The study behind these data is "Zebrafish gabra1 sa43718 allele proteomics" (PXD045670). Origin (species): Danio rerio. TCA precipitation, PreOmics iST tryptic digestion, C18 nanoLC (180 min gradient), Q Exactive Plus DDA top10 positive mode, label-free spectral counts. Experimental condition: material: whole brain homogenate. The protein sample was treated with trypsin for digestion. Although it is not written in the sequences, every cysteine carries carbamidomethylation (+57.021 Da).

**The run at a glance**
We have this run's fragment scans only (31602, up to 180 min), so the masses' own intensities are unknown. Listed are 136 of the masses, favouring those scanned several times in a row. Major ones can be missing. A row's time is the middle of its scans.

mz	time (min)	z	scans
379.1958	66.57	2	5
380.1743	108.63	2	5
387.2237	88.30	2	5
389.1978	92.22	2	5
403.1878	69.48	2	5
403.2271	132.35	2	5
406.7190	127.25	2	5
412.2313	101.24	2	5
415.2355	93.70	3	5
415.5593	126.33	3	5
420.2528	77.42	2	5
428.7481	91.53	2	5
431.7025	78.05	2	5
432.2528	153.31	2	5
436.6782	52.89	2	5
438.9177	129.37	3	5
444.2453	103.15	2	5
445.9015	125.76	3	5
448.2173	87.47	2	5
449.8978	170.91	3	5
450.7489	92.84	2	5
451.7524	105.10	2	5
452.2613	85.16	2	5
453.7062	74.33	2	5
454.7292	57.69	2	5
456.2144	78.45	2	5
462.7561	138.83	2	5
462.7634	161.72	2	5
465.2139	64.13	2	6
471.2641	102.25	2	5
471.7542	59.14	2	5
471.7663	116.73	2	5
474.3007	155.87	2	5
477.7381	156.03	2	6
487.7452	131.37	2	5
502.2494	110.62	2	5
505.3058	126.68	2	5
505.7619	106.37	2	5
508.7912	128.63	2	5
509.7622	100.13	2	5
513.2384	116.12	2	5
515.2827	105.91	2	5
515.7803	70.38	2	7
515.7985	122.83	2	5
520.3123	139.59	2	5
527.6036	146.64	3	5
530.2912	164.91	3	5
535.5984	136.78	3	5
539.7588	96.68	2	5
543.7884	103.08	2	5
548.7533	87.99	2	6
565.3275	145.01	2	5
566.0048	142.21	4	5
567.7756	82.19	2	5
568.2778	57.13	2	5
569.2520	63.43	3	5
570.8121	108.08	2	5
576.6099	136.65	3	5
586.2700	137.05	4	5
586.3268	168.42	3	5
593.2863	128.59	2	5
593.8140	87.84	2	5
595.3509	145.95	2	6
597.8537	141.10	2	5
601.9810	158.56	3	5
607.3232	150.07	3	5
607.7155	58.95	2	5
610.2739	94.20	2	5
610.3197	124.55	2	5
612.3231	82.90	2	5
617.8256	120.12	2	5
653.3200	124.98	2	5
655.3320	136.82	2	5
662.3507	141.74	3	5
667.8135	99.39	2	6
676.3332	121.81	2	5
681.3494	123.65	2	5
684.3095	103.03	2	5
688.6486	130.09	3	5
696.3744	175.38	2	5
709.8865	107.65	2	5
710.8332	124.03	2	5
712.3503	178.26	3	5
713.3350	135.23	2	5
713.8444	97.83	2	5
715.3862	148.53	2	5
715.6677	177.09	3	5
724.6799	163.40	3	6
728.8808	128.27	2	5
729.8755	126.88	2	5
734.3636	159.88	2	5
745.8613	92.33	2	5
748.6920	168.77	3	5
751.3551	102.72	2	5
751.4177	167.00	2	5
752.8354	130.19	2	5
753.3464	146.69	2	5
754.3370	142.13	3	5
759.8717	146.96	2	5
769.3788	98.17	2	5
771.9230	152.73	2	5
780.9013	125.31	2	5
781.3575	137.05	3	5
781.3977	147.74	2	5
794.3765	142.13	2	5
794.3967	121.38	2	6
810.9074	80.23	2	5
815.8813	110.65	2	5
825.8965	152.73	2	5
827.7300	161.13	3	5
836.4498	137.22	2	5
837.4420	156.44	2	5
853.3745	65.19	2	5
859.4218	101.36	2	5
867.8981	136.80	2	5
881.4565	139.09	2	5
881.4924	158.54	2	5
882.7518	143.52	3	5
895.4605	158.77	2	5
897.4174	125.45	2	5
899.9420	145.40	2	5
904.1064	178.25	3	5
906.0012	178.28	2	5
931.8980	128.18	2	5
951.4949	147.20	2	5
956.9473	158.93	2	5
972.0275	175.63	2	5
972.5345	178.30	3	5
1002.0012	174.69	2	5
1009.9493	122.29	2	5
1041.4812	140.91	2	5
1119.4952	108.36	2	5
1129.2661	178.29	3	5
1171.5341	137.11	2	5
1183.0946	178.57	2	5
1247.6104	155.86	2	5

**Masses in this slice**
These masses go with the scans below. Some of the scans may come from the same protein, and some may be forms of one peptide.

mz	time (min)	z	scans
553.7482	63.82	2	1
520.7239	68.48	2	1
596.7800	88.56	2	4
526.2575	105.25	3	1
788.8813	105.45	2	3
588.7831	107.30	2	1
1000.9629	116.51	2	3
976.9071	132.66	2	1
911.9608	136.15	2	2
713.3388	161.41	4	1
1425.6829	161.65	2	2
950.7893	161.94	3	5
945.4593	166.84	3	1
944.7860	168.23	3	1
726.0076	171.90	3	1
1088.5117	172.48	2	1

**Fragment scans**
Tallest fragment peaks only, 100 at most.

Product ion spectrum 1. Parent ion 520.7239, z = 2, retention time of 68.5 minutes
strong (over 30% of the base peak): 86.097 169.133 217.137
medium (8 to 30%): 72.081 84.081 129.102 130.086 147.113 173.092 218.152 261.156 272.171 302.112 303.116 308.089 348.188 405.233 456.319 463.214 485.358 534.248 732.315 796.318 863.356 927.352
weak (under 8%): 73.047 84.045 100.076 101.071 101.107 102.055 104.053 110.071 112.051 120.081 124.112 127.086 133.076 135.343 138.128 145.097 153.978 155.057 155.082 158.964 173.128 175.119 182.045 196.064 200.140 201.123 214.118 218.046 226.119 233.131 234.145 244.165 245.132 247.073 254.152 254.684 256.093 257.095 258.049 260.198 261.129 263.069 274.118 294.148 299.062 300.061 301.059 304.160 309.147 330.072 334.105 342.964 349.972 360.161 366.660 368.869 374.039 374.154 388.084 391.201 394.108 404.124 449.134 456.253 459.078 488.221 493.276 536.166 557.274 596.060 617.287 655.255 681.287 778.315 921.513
Best candidate: IMDM(ox)ADSNK [secure, 99%]
Identified fragments: 84.081 = imm. K-17, 86.097 = imm. L/I, 101.107 = imm. K, 104.053 = imm. M, 129.102 = y1-18, 130.086 = y1-17, 147.113 = y1, 217.137 = a2, 245.132 = b2, 261.156 = y2, 334.105 = internal-DM(ox)A, 348.188 = y3, 360.161 = b3, 394.108 = internal-MDM(ox), 449.134 = internal-DM(ox)AD, 463.214 = y4, 534.248 = y5, 617.287 = y6-64, 681.287 = y6, 732.315 = y7-64, 796.318 = y7, 863.356 = y8-64, 927.352 = y8

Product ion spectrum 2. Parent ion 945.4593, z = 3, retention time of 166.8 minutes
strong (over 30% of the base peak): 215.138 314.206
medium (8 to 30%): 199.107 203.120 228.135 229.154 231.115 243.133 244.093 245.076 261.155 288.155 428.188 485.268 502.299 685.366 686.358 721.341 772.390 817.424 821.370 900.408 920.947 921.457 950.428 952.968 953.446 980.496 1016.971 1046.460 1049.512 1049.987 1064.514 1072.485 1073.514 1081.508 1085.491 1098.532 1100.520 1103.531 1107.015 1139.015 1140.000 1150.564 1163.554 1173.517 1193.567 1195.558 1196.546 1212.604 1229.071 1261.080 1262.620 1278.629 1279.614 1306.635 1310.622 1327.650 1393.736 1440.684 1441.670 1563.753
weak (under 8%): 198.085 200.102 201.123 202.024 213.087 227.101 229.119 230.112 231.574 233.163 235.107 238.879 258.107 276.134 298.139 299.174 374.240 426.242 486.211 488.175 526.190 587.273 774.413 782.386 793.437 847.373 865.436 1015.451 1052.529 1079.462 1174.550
Best candidate: TLVMLDEQGEQLERIEEGM(ox)DQINK [secure, 99%]
Identified fragments: 215.138 = b2, 261.155 = y2, 314.206 = b3, 374.240 = y3, 485.268 = y4-17, 502.299 = y4, 821.370 = y7, 920.947 = y16-64^2+, 921.457 = y16-64^2+ 13C, 950.428 = y8, 952.968 = y16^2+, 1016.971 = y17^2+, 1072.485 = y18-18^2+, 1079.462 = y9, 1081.508 = y18^2+, 1100.520 = b19-18^2+, 1107.015 = y19-64^2+, 1139.015 = y19^2+, 1163.554 = y20-64^2+, 1174.550 = y10-18, 1195.558 = y20^2+, 1229.071 = y21-64^2+, 1261.080 = y21^2+, 1310.622 = y22^2+

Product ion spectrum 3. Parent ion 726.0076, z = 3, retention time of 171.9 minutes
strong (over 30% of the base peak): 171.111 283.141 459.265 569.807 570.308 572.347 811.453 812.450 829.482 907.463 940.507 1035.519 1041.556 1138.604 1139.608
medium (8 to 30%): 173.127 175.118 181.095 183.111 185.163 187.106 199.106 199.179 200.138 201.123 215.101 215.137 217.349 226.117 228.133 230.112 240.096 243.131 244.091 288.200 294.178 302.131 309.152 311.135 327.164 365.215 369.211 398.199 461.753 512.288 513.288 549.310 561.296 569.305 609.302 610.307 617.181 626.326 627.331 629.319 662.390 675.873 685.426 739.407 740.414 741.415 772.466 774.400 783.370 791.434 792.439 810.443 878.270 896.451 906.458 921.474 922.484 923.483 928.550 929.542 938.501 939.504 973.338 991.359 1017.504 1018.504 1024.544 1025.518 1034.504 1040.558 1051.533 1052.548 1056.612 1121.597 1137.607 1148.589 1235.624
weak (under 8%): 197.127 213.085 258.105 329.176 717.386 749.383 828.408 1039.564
Best candidate: ENEM(ox)DENLEQVGSIIGNLR [probable, 90%]
Identified fragments: 175.118 = y1, 244.091 = b2, 288.200 = y2, 459.265 = y4, 572.347 = y5, 617.181 = b5-18, 685.426 = y6, 772.466 = y7, 812.450 = y8-17, 829.482 = y8, 878.270 = b7, 928.550 = y9, 973.338 = b8-18, 991.359 = b8, 1056.612 = y10
Probable second peptide in the scan: LESLTDEINFLR, charge 2, m/z 725.38; its peaks: 243.131 = b2, 549.310 = y4, 662.390 = y5, 791.434 = y6, 906.458 = y7

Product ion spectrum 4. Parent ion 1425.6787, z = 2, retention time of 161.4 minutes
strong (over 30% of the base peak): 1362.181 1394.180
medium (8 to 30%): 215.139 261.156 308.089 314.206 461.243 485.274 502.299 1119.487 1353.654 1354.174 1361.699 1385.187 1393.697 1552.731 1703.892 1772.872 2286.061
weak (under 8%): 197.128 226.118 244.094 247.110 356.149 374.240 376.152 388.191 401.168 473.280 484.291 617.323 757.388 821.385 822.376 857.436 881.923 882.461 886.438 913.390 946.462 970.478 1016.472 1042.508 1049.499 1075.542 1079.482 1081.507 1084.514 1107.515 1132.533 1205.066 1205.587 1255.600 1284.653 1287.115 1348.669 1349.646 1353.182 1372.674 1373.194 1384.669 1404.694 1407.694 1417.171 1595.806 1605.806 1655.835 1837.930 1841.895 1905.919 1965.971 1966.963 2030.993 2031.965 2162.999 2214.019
Compared with scan 2, the neutral mass is about 15.99 Da heavier. The peaks in common include scan 2's b2, b3, y2, y3, y4, y7, y9 and y18^2+.
Best candidate: TLVM(ox)LDEQGEQLERIEEGM(ox)DQINK [secure, 99%]
Identified fragments: 197.128 = b2-18, 215.139 = b2, 261.156 = y2, 314.206 = b3, 374.240 = y3, 376.152 = internal-M(ox)LD, 461.243 = b4, 473.280 = internal-LVM(ox)L, 484.291 = y4-18, 485.274 = y4-17, 502.299 = y4, 617.323 = y5, 757.388 = y7-64, 821.385 = y7, 882.461 = b8-64, 886.438 = b15^2+, 946.462 = b8, 1079.482 = y9, 1081.507 = y18^2+, 1132.533 = b10, 1284.653 = y11-64, 1287.115 = b22-17^2+, 1348.669 = y11, 1417.171 = p-17^2+, 1965.971 = b17-64, 1966.963 = b17-64 13C

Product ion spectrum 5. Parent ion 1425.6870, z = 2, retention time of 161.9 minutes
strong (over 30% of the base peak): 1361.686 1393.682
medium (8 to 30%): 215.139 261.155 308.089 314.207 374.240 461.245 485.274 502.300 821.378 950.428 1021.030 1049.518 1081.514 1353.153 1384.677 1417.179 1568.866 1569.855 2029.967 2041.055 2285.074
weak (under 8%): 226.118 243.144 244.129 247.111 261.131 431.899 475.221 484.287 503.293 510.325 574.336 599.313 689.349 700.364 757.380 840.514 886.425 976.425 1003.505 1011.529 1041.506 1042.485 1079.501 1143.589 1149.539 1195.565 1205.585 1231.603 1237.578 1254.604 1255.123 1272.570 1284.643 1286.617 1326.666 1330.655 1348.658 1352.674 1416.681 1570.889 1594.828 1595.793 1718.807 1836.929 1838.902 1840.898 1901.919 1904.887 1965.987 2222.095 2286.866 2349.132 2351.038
The same precursor as scan 4 and at about the same time. Recurring here: that scan's b3, b4, y2, y3, y4, y7, y11 and y18^2+.
Best candidate: TLVM(ox)LDEQGEQLERIEEGM(ox)DQINK [probable, 90%]
Identified fragments: 215.139 = b2, 243.144 = y2-18, 244.129 = y2-17, 261.155 = y2, 314.207 = b3, 374.240 = y3, 461.245 = b4, 475.221 = internal-VM(ox)LD, 484.287 = y4-18, 485.274 = y4-17, 502.300 = y4, 510.325 = b5-64, 574.336 = b5, 599.313 = y5-18, 689.349 = b6, 700.364 = y6-64, 757.380 = y7-64, 821.378 = y7, 886.425 = y8-64, 950.428 = y8, 1081.514 = y18^2+, 1195.565 = y20^2+, 1286.617 = b22-18^2+, 1330.655 = y11-18, 1348.658 = y11, 1393.682 = p-64^2+, 1416.681 = p-18^2+, 1417.179 = p-17^2+, 1718.807 = y14, 1836.929 = b16-64, 1840.898 = y16-64, 1904.887 = y16, 1965.987 = b17-64, 2029.967 = b17, 2285.074 = b20-64

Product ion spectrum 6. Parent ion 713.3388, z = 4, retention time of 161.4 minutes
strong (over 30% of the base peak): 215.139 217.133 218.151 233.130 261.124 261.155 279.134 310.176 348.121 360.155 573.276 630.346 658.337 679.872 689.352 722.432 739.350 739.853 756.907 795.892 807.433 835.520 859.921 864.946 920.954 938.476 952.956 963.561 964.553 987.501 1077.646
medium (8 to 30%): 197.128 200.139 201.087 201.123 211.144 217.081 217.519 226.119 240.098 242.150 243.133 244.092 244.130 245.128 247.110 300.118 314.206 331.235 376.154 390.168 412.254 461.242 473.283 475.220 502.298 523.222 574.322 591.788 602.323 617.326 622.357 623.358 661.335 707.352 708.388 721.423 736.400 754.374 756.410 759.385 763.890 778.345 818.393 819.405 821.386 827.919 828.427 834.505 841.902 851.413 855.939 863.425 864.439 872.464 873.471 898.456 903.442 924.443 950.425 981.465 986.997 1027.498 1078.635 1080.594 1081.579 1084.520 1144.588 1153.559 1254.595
Same neutral mass as scan 4, in a different charge state and at about the same time. Recurring here: that scan's b2, b3, b4, y2, y4, y5 and y7.
Best candidate: TLVM(ox)LDEQGEQLERIEEGM(ox)DQINK [probable, 90%]
Identified fragments: 197.128 = b2-18, 215.139 = b2, 244.130 = y2-17, 261.155 = y2, 314.206 = b3, 376.154 = internal-M(ox)LD, 461.242 = b4, 475.220 = internal-VM(ox)LD, 502.298 = y4, 574.322 = b5, 617.326 = y5, 689.352 = b6, 707.352 = y12-64^2+, 739.350 = y12^2+, 739.853 = y12^2+ 13C, 763.890 = y13-64^2+, 795.892 = y13^2+, 818.393 = b7, 821.386 = y7, 827.919 = y14-64^2+, 828.427 = y14-64^2+ 13C, 851.413 = y14-17^2+, 859.921 = y14^2+, 920.954 = y16-64^2+, 924.443 = y15^2+, 950.425 = y8, 952.956 = y16^2+
Probable second peptide in the scan: YPFDTPGPPYKLEPSDIAK, charge 3, m/z 712.36; its peaks: 218.151 = y2, 261.124 = b2, 331.235 = y3, 523.222 = b4, 630.346 = y6, 759.385 = y7

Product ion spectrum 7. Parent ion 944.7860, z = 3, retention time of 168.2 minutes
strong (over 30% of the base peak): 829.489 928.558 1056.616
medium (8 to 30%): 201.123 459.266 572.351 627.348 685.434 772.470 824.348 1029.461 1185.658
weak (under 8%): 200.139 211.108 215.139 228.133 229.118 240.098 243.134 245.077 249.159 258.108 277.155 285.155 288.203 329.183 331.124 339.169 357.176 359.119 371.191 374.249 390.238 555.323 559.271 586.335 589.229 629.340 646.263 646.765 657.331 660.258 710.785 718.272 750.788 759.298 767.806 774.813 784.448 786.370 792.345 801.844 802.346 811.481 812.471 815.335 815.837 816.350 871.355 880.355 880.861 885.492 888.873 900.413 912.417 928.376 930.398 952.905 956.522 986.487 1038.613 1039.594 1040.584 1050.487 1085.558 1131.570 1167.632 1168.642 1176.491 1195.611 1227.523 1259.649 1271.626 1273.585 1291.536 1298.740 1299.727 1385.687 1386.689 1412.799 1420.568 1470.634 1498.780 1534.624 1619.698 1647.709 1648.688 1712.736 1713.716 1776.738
Relative to scan 3, this peptide measures about 656.34 Da heavier. Shared peaks include that scan's y2, y4, y5, y6, y7, y8, y9 and y10. Moved by the same mass: scan 3's b2 to 900.413 (b8 here), b7 to 1534.624 (b13 here), b8 to 1647.709 (b14 here).
Best candidate: VTNDARENEM(ox)DENLEQVGSIIGNLR [secure, 99%]
Identified fragments: 200.139 = internal-NL-28, 201.123 = b2, 215.139 = internal-LE-28, 228.133 = internal-NL, 240.098 = internal-EQ-18, 243.134 = internal-LE, 245.077 = internal-DE, 258.108 = internal-EQ, 285.155 = internal-QVG, 288.203 = y2, 331.124 = internal-TND, 339.169 = internal-ENL-18, 357.176 = internal-ENL, 359.119 = internal-DEN, 371.191 = internal-LEQ, 459.266 = y4, 555.323 = y5-17, 572.351 = y5, 629.340 = a6, 646.263 = b11^2+, 646.765 = b11^2+ 13C, 657.331 = b6, 685.434 = y6, 710.785 = b12^2+, 759.298 = b13-17^2+, 767.806 = b13^2+, 772.470 = y7, 786.370 = b7, 811.481 = y8-18, 812.471 = y8-17, 815.335 = b14-18^2+, 815.837 = b14-17^2+, 824.348 = b14^2+, 829.489 = y8, 880.355 = b15-17^2+, 880.861 = b15-17^2+ 13C, 888.873 = b15^2+, 900.413 = b8, 928.558 = y9, 952.905 = b16^2+, 1029.461 = b9, 1038.613 = y10-18, 1039.594 = y10-17, 1056.616 = y10, 1167.632 = y11-18, 1168.642 = y11-17, 1176.491 = b10, 1185.658 = y11, 1227.523 = b11-64, 1291.536 = b11, 1298.740 = y12, 1412.799 = y13, 1420.568 = b12, 1534.624 = b13, 1619.698 = a14, 1647.709 = b14, 1712.736 = b15-64, 1776.738 = b15

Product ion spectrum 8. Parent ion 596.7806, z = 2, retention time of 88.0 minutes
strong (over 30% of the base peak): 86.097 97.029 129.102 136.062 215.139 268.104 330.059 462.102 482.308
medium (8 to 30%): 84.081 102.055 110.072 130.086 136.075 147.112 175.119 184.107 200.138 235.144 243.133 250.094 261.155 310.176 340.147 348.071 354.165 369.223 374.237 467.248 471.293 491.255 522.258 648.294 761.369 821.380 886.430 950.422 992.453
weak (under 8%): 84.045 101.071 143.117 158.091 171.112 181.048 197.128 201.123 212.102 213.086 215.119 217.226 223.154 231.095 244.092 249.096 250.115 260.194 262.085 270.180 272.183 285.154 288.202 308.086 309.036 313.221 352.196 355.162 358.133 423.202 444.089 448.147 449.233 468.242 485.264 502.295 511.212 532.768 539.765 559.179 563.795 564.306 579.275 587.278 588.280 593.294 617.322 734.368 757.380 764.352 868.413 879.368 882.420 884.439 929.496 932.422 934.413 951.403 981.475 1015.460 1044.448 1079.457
Relative to scan 2, this peptide measures about 1641.81 Da lighter. Shared peaks include that scan's y2, y3, y4, y7, y8 and y9.
Best candidate: IEEGM(ox)DQINK [secure, 99%]
Identified fragments: 84.045 = imm. E-18, 84.081 = imm. K-17, 86.097 = imm. L/I, 101.071 = imm. Q, 102.055 = imm. E, 129.102 = y1-18, 130.086 = y1-17, 147.112 = y1, 215.139 = a2, 243.133 = b2, 261.155 = y2, 354.165 = b3-18, 374.237 = y3, 448.147 = internal-GM(ox)DQ, 485.264 = y4-17, 502.295 = y4, 617.322 = y5, 757.380 = y7-64, 764.352 = y6, 821.380 = y7, 932.422 = y8-18, 950.422 = y8, 1015.460 = y9-64, 1079.457 = y9

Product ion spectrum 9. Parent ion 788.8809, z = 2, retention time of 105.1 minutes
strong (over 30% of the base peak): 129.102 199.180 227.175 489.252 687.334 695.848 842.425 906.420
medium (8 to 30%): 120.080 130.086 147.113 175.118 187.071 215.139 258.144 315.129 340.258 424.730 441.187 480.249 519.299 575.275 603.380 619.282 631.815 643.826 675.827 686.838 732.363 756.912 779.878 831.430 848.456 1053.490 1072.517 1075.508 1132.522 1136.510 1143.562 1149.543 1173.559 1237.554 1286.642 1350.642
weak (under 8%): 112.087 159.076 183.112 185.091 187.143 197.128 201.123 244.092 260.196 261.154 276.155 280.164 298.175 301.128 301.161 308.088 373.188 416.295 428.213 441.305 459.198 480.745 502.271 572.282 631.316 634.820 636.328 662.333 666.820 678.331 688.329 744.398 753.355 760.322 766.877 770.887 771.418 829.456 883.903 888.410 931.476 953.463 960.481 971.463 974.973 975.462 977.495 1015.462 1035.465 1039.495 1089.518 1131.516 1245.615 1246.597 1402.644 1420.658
Best candidate: ADQLGDESLESTRR [secure, 99%]
Identified fragments: 112.087 = imm. R-17, 159.076 = a2, 175.118 = y1, 187.071 = b2, 315.129 = b3, 424.730 = y7^2+, 428.213 = b4, 480.249 = y8-18^2+, 480.745 = y8-17^2+, 489.252 = y8^2+, 502.271 = y4-17, 519.299 = y4, 575.275 = y10^2+, 631.316 = y5-17, 631.815 = y11^2+, 686.838 = y12-18^2+, 687.334 = y12-17^2+, 695.848 = y12^2+, 744.398 = y6-17, 753.355 = y13^2+, 779.878 = p-18^2+, 831.430 = y7-17, 848.456 = y7, 960.481 = y8-17, 977.495 = y8, 1075.508 = y9-17, 1132.522 = y10-17, 1149.543 = y10, 1245.615 = y11-17, 1402.644 = b13
Probable second peptide in the scan: IILTTEPM(ox)KEEEK, charge 2, m/z 788.91; its peaks: 147.113 = y1, 227.175 = b2, 276.155 = y2, 340.258 = b3, 441.305 = b4, 662.333 = y5, 906.420 = y7, 1035.465 = y8, 1136.510 = y9, 1237.554 = y10, 1350.642 = y11

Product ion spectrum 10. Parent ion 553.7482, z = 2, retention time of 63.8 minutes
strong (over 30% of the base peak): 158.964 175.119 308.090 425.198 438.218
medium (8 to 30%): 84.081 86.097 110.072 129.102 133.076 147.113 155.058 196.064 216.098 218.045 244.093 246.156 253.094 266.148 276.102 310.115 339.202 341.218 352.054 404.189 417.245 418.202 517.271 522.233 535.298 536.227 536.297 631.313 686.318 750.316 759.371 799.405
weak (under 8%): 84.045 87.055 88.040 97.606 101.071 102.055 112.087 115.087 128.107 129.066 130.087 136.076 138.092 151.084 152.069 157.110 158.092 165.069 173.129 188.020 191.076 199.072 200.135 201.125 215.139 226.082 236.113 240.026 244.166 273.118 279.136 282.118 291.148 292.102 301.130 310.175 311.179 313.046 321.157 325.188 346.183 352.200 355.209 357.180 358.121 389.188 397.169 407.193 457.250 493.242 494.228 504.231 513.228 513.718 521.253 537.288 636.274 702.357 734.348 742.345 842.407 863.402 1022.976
Best candidate: NELNDM(ox)QAR [secure, 99%]
Identified fragments: 84.045 = imm. E-18, 86.097 = imm. L/I, 87.055 = a1, 88.040 = imm. D, 101.071 = imm. Q, 102.055 = imm. E, 112.087 = imm. R-17, 157.110 = y1-18, 158.092 = y1-17, 175.119 = y1, 216.098 = a2, 226.082 = b2-18, 244.093 = b2, 246.156 = y2, 357.180 = b3, 457.250 = y4-64, 504.231 = y4-17, 521.253 = y4, 636.274 = y5, 686.318 = y6-64, 750.316 = y6, 799.405 = y7-64, 863.402 = y7

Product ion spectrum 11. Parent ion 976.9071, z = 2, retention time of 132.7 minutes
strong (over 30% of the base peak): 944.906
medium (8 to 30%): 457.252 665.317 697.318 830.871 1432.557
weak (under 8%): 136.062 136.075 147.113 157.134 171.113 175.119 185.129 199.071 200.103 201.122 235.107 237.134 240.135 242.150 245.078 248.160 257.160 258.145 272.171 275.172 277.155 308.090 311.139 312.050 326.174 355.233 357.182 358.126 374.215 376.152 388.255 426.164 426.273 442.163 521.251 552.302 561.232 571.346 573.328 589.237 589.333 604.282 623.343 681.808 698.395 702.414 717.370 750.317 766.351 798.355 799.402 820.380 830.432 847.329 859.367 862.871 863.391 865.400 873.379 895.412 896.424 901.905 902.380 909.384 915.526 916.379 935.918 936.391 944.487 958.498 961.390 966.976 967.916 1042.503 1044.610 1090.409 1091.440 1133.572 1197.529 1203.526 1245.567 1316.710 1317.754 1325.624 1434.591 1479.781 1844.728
Compared with scan 10, this peptide measures about 846.32 Da heavier. The peaks in common include scan 10's y1, y4, y6 and y7. Moved by the same mass: that scan's b2 to 1090.409 (b9 here).
Best candidate: (ac)-ADESDMRNELNDM(ox)QAR [secure, 99%]
Identified fragments: 175.119 = y1, 357.182 = y3-17, 358.126 = b3, 374.215 = y3, 457.252 = y4-64, 521.251 = y4, 665.317 = y11-64^2+, 697.318 = y11^2+, 750.317 = y6, 766.351 = y13-64^2+, 798.355 = y13^2+, 799.402 = y7-64, 830.871 = y14-64^2+, 847.329 = b7, 862.871 = y14^2+, 863.391 = y7, 944.906 = p-64^2+, 967.916 = p-18^2+, 1090.409 = b9, 1245.567 = y10-17, 1432.557 = b12

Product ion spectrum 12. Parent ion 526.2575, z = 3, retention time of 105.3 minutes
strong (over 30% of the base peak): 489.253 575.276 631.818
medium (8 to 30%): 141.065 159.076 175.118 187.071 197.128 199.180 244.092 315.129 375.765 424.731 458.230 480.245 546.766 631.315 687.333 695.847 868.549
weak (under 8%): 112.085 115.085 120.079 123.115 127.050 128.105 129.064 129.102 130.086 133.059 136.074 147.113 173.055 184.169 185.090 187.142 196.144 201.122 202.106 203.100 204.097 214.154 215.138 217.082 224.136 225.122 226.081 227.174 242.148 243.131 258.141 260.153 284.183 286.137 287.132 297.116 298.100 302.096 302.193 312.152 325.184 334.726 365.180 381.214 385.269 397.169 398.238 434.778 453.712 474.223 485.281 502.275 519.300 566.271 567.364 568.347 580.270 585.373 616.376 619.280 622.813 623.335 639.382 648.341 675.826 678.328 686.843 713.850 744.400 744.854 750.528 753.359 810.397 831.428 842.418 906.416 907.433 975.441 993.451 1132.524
The same neutral mass as scan 9, in a different charge state and at about the same time. Recurring here: that scan's y1, y4, y7^2+, y8^2+, y10^2+, y11^2+, y12^2+ and y13^2+.
Best candidate: ADQLGDESLESTRR [secure, 99%]
Identified fragments: 112.085 = imm. R-17, 159.076 = a2, 173.055 = internal-GD, 175.118 = y1, 187.071 = b2, 201.122 = internal-SL, 214.154 = internal-QL-28, 215.138 = internal-LE-28, 217.082 = internal-ES, 225.122 = internal-LE-18, 242.148 = internal-QL, 243.131 = internal-LE, 244.092 = internal-DQ, 260.153 = y4^2+, 286.137 = internal-LGD, 287.132 = a3, 297.116 = b3-18, 298.100 = b3-17, 302.096 = internal-GDE, 315.129 = b3, 381.214 = y6^2+, 424.731 = y7^2+, 480.245 = y8-18^2+, 489.253 = y8^2+, 502.275 = y4-17, 519.300 = y4, 546.766 = y9^2+, 566.271 = y10-18^2+, 575.276 = y10^2+, 622.813 = y11-18^2+, 631.315 = y5-17, 631.818 = y11^2+, 648.341 = y5, 686.843 = y12-18^2+, 687.333 = y12-17^2+, 695.847 = y12^2+, 744.400 = y6-17, 744.854 = y13-17^2+, 753.359 = y13^2+, 831.428 = y7-17, 1132.524 = y10-17

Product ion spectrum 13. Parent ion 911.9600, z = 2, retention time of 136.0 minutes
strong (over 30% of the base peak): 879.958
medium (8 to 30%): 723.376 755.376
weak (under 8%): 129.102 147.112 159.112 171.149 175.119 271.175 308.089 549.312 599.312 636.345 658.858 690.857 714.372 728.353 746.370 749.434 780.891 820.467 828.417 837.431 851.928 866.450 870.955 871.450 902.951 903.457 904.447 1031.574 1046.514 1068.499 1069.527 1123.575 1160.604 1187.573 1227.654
Best candidate: VVDEREQM(ox)AISGGFIR [secure, 99%]
Identified fragments: 171.149 = a2, 175.119 = y1, 271.175 = y2-17, 549.312 = y5, 599.312 = b5, 636.345 = y6, 658.858 = y12-64^2+, 690.857 = y12^2+, 723.376 = y13-64^2+, 728.353 = b6, 746.370 = y13-18^2+, 749.434 = y7, 755.376 = y13^2+, 820.467 = y8, 879.958 = p-64^2+, 902.951 = p-18^2+, 903.457 = p-18^2+ 13C, 1123.575 = b10-64, 1160.604 = y11-64, 1187.573 = b10

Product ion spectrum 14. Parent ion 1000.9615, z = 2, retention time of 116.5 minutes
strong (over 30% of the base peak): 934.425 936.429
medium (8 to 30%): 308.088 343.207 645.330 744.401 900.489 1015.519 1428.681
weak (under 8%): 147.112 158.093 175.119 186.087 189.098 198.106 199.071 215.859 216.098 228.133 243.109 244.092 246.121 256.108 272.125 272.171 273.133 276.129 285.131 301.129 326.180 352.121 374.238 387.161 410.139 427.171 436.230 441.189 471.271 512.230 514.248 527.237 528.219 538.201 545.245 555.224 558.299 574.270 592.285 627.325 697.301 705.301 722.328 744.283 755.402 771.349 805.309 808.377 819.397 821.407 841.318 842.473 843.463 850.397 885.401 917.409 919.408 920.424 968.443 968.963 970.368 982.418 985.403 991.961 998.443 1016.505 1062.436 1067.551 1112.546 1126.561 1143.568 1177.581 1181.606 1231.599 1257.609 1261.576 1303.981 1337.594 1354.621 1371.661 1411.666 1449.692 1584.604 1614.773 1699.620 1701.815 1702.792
Best candidate: GGGQSWGNNQDGVVSSQPAR [secure, 99%]
Identified fragments: 158.093 = y1-17, 175.119 = y1, 186.087 = internal-GQ, 216.098 = internal-QS, 243.109 = internal-NQ, 244.092 = internal-QD, 272.125 = internal-DGV, 326.180 = y3-17, 343.207 = y3, 387.161 = b5, 471.271 = y4, 555.224 = b6-18, 558.299 = y5, 627.325 = y6-18, 645.330 = y6, 744.401 = y7, 841.318 = b9-17, 843.463 = y8, 900.489 = y9, 991.961 = p-18^2+, 1015.519 = y10, 1126.561 = y11-17, 1143.568 = y11, 1257.609 = y12, 1354.621 = y13-17, 1371.661 = y13, 1411.666 = y14-17, 1428.681 = y14, 1614.773 = y15, 1701.815 = y16

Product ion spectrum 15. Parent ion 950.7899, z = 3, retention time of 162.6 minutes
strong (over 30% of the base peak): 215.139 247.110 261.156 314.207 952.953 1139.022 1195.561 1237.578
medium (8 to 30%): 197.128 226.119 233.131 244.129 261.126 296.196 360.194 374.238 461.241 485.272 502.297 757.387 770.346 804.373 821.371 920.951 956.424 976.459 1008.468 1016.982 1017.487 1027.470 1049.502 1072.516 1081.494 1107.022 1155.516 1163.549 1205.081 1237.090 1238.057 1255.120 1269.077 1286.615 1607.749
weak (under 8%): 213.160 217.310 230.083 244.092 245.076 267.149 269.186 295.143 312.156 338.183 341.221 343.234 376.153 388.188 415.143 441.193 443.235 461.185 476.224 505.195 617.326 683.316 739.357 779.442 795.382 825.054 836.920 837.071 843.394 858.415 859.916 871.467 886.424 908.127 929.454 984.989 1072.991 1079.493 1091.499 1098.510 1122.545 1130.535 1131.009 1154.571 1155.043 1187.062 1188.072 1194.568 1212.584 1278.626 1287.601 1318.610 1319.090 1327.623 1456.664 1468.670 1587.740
The same neutral mass as scan 4, at another charge. Shared peaks include that scan's b2, b3, b4, y2, y3, y4, y5 and y18^2+.
Best candidate: TLVM(ox)LDEQGEQLERIEEGM(ox)DQINK [secure, 99%]
Identified fragments: 197.128 = b2-18, 213.160 = internal-LV, 215.139 = b2, 233.131 = internal-M(ox)L-28, 244.092 = internal-DQ, 244.129 = y2-17, 245.076 = internal-DE, 247.110 = internal-VM(ox), 261.126 = internal-M(ox)L, 261.156 = y2, 296.196 = b3-18, 314.207 = b3, 360.194 = internal-LVM(ox), 374.238 = y3, 376.153 = internal-M(ox)LD, 443.235 = b4-18, 461.241 = b4, 485.272 = y4-17, 502.297 = y4, 505.195 = internal-M(ox)LDE, 617.326 = y5, 739.357 = y12^2+, 757.387 = y7-64, 859.916 = y14^2+, 886.424 = y8-64, 920.951 = y16-64^2+, 929.454 = p-64^3+, 952.953 = y16^2+, 984.989 = y17-64^2+, 1008.468 = y17-17^2+, 1016.982 = y17^2+, 1017.487 = y17^2+ 13C, 1049.502 = y18-64^2+, 1072.991 = y18-17^2+, 1081.494 = y18^2+, 1107.022 = y19-64^2+, 1139.022 = y19^2+, 1195.561 = y20^2+, 1269.077 = y21^2+, 1286.615 = y22-64^2+, 1318.610 = y22^2+

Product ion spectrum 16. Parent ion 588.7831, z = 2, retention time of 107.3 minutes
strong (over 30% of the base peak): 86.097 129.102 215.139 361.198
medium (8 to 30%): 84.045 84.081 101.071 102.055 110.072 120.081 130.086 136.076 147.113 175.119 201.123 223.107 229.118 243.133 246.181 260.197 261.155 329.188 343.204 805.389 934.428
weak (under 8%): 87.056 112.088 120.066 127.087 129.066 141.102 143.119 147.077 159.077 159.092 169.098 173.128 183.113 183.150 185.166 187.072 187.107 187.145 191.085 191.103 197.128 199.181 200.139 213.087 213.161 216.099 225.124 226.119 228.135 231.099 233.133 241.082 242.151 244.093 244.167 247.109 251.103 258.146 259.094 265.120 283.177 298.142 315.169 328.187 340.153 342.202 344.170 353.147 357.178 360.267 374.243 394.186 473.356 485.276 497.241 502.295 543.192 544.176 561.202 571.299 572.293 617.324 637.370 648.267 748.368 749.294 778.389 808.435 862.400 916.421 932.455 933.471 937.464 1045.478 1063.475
Relative to scan 8, this peptide measures about 16.00 Da lighter. Recurring here: that scan's b2, y1, y2, y3, y4 and y5. Moved by the same mass: that scan's y6 to 748.368, y7 to 805.389, y8 to 934.428, y9 to 1063.475.
Best candidate: IEEGMDQINK [secure, 99%]
Identified fragments: 84.045 = imm. E-18, 84.081 = imm. K-17, 86.097 = imm. L/I, 87.056 = imm. N, 101.071 = imm. Q, 102.055 = imm. E, 129.102 = y1-18, 130.086 = y1-17, 147.113 = y1, 215.139 = a2, 225.124 = b2-18, 243.133 = b2, 261.155 = y2, 357.178 = internal-DQI, 374.243 = y3, 394.186 = y7-18^2+, 485.276 = y4-17, 502.295 = y4, 617.324 = y5, 748.368 = y6, 805.389 = y7, 916.421 = b8, 934.428 = y8, 1045.478 = y9-18, 1063.475 = y9

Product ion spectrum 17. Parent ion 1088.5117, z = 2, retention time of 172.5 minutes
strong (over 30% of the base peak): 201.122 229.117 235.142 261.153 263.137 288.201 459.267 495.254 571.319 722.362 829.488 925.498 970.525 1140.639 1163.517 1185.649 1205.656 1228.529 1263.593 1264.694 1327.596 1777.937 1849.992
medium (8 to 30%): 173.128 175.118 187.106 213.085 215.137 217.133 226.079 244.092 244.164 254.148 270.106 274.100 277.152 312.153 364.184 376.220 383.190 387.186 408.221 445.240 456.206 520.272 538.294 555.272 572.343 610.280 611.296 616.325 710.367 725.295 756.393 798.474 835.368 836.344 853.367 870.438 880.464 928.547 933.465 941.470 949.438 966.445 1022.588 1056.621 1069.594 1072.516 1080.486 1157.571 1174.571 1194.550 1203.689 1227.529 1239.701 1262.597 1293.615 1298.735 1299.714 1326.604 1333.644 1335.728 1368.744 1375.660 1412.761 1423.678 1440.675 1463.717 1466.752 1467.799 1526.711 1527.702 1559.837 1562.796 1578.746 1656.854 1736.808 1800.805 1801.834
Same neutral mass as scan 3, at another charge. The peaks in common include scan 3's b2, y1, y2, y4, y5, y8, y9 and y10.
Best candidate: ENEM(ox)DENLEQVGSIIGNLR [secure, 99%]
Identified fragments: 175.118 = y1, 226.079 = b2-18, 244.092 = b2, 288.201 = y2, 459.267 = y4, 572.343 = y5, 829.488 = y8, 928.547 = y9, 1056.621 = y10, 1185.649 = y11, 1298.735 = y12, 1412.761 = y13, 1656.854 = y15

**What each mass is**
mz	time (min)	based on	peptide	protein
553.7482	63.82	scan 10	NELNDM(ox)QAR	snap25b
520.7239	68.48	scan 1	IMDM(ox)ADSNK	snap25b
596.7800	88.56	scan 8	IEEGM(ox)DQINK	snap25b (or a close relative)
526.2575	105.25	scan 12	ADQLGDESLESTRR	snap25b
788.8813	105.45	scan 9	ADQLGDESLESTRR	snap25b
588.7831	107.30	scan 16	IEEGMDQINK	snap25b (or a close relative)
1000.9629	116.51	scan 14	GGGQSWGNNQDGVVSSQPAR	snap25b
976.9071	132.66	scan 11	(ac)-ADESDMRNELNDM(ox)QAR	snap25b
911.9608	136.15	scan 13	VVDEREQM(ox)AISGGFIR	snap25b (or a close relative)
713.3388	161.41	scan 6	TLVM(ox)LDEQGEQLERIEEGM(ox)DQINK	snap25b (or a close relative)
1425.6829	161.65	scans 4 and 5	TLVM(ox)LDEQGEQLERIEEGM(ox)DQINK	snap25b (or a close relative)
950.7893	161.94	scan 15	TLVM(ox)LDEQGEQLERIEEGM(ox)DQINK	snap25b (or a close relative)
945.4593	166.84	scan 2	TLVMLDEQGEQLERIEEGM(ox)DQINK	snap25b (or a close relative)
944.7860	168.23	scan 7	VTNDARENEM(ox)DENLEQVGSIIGNLR	snap25b
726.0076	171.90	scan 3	ENEM(ox)DENLEQVGSIIGNLR	snap25b
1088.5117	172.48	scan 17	ENEM(ox)DENLEQVGSIIGNLR	snap25b

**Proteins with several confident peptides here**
- Scans 1, 2, 3, 4, 5, 6, 7, 8, 9, 10, 11, 12, 13, 14, 15, 16 and 17: 10 peptides of Synaptosomal-associated protein 25-B (snap25b, Q6PC54). These scans cover residues 2-31, 46-69, 97-132, 134-158 and 178-186 of its 203 residues. 3 of the peptides could also come from a close relative.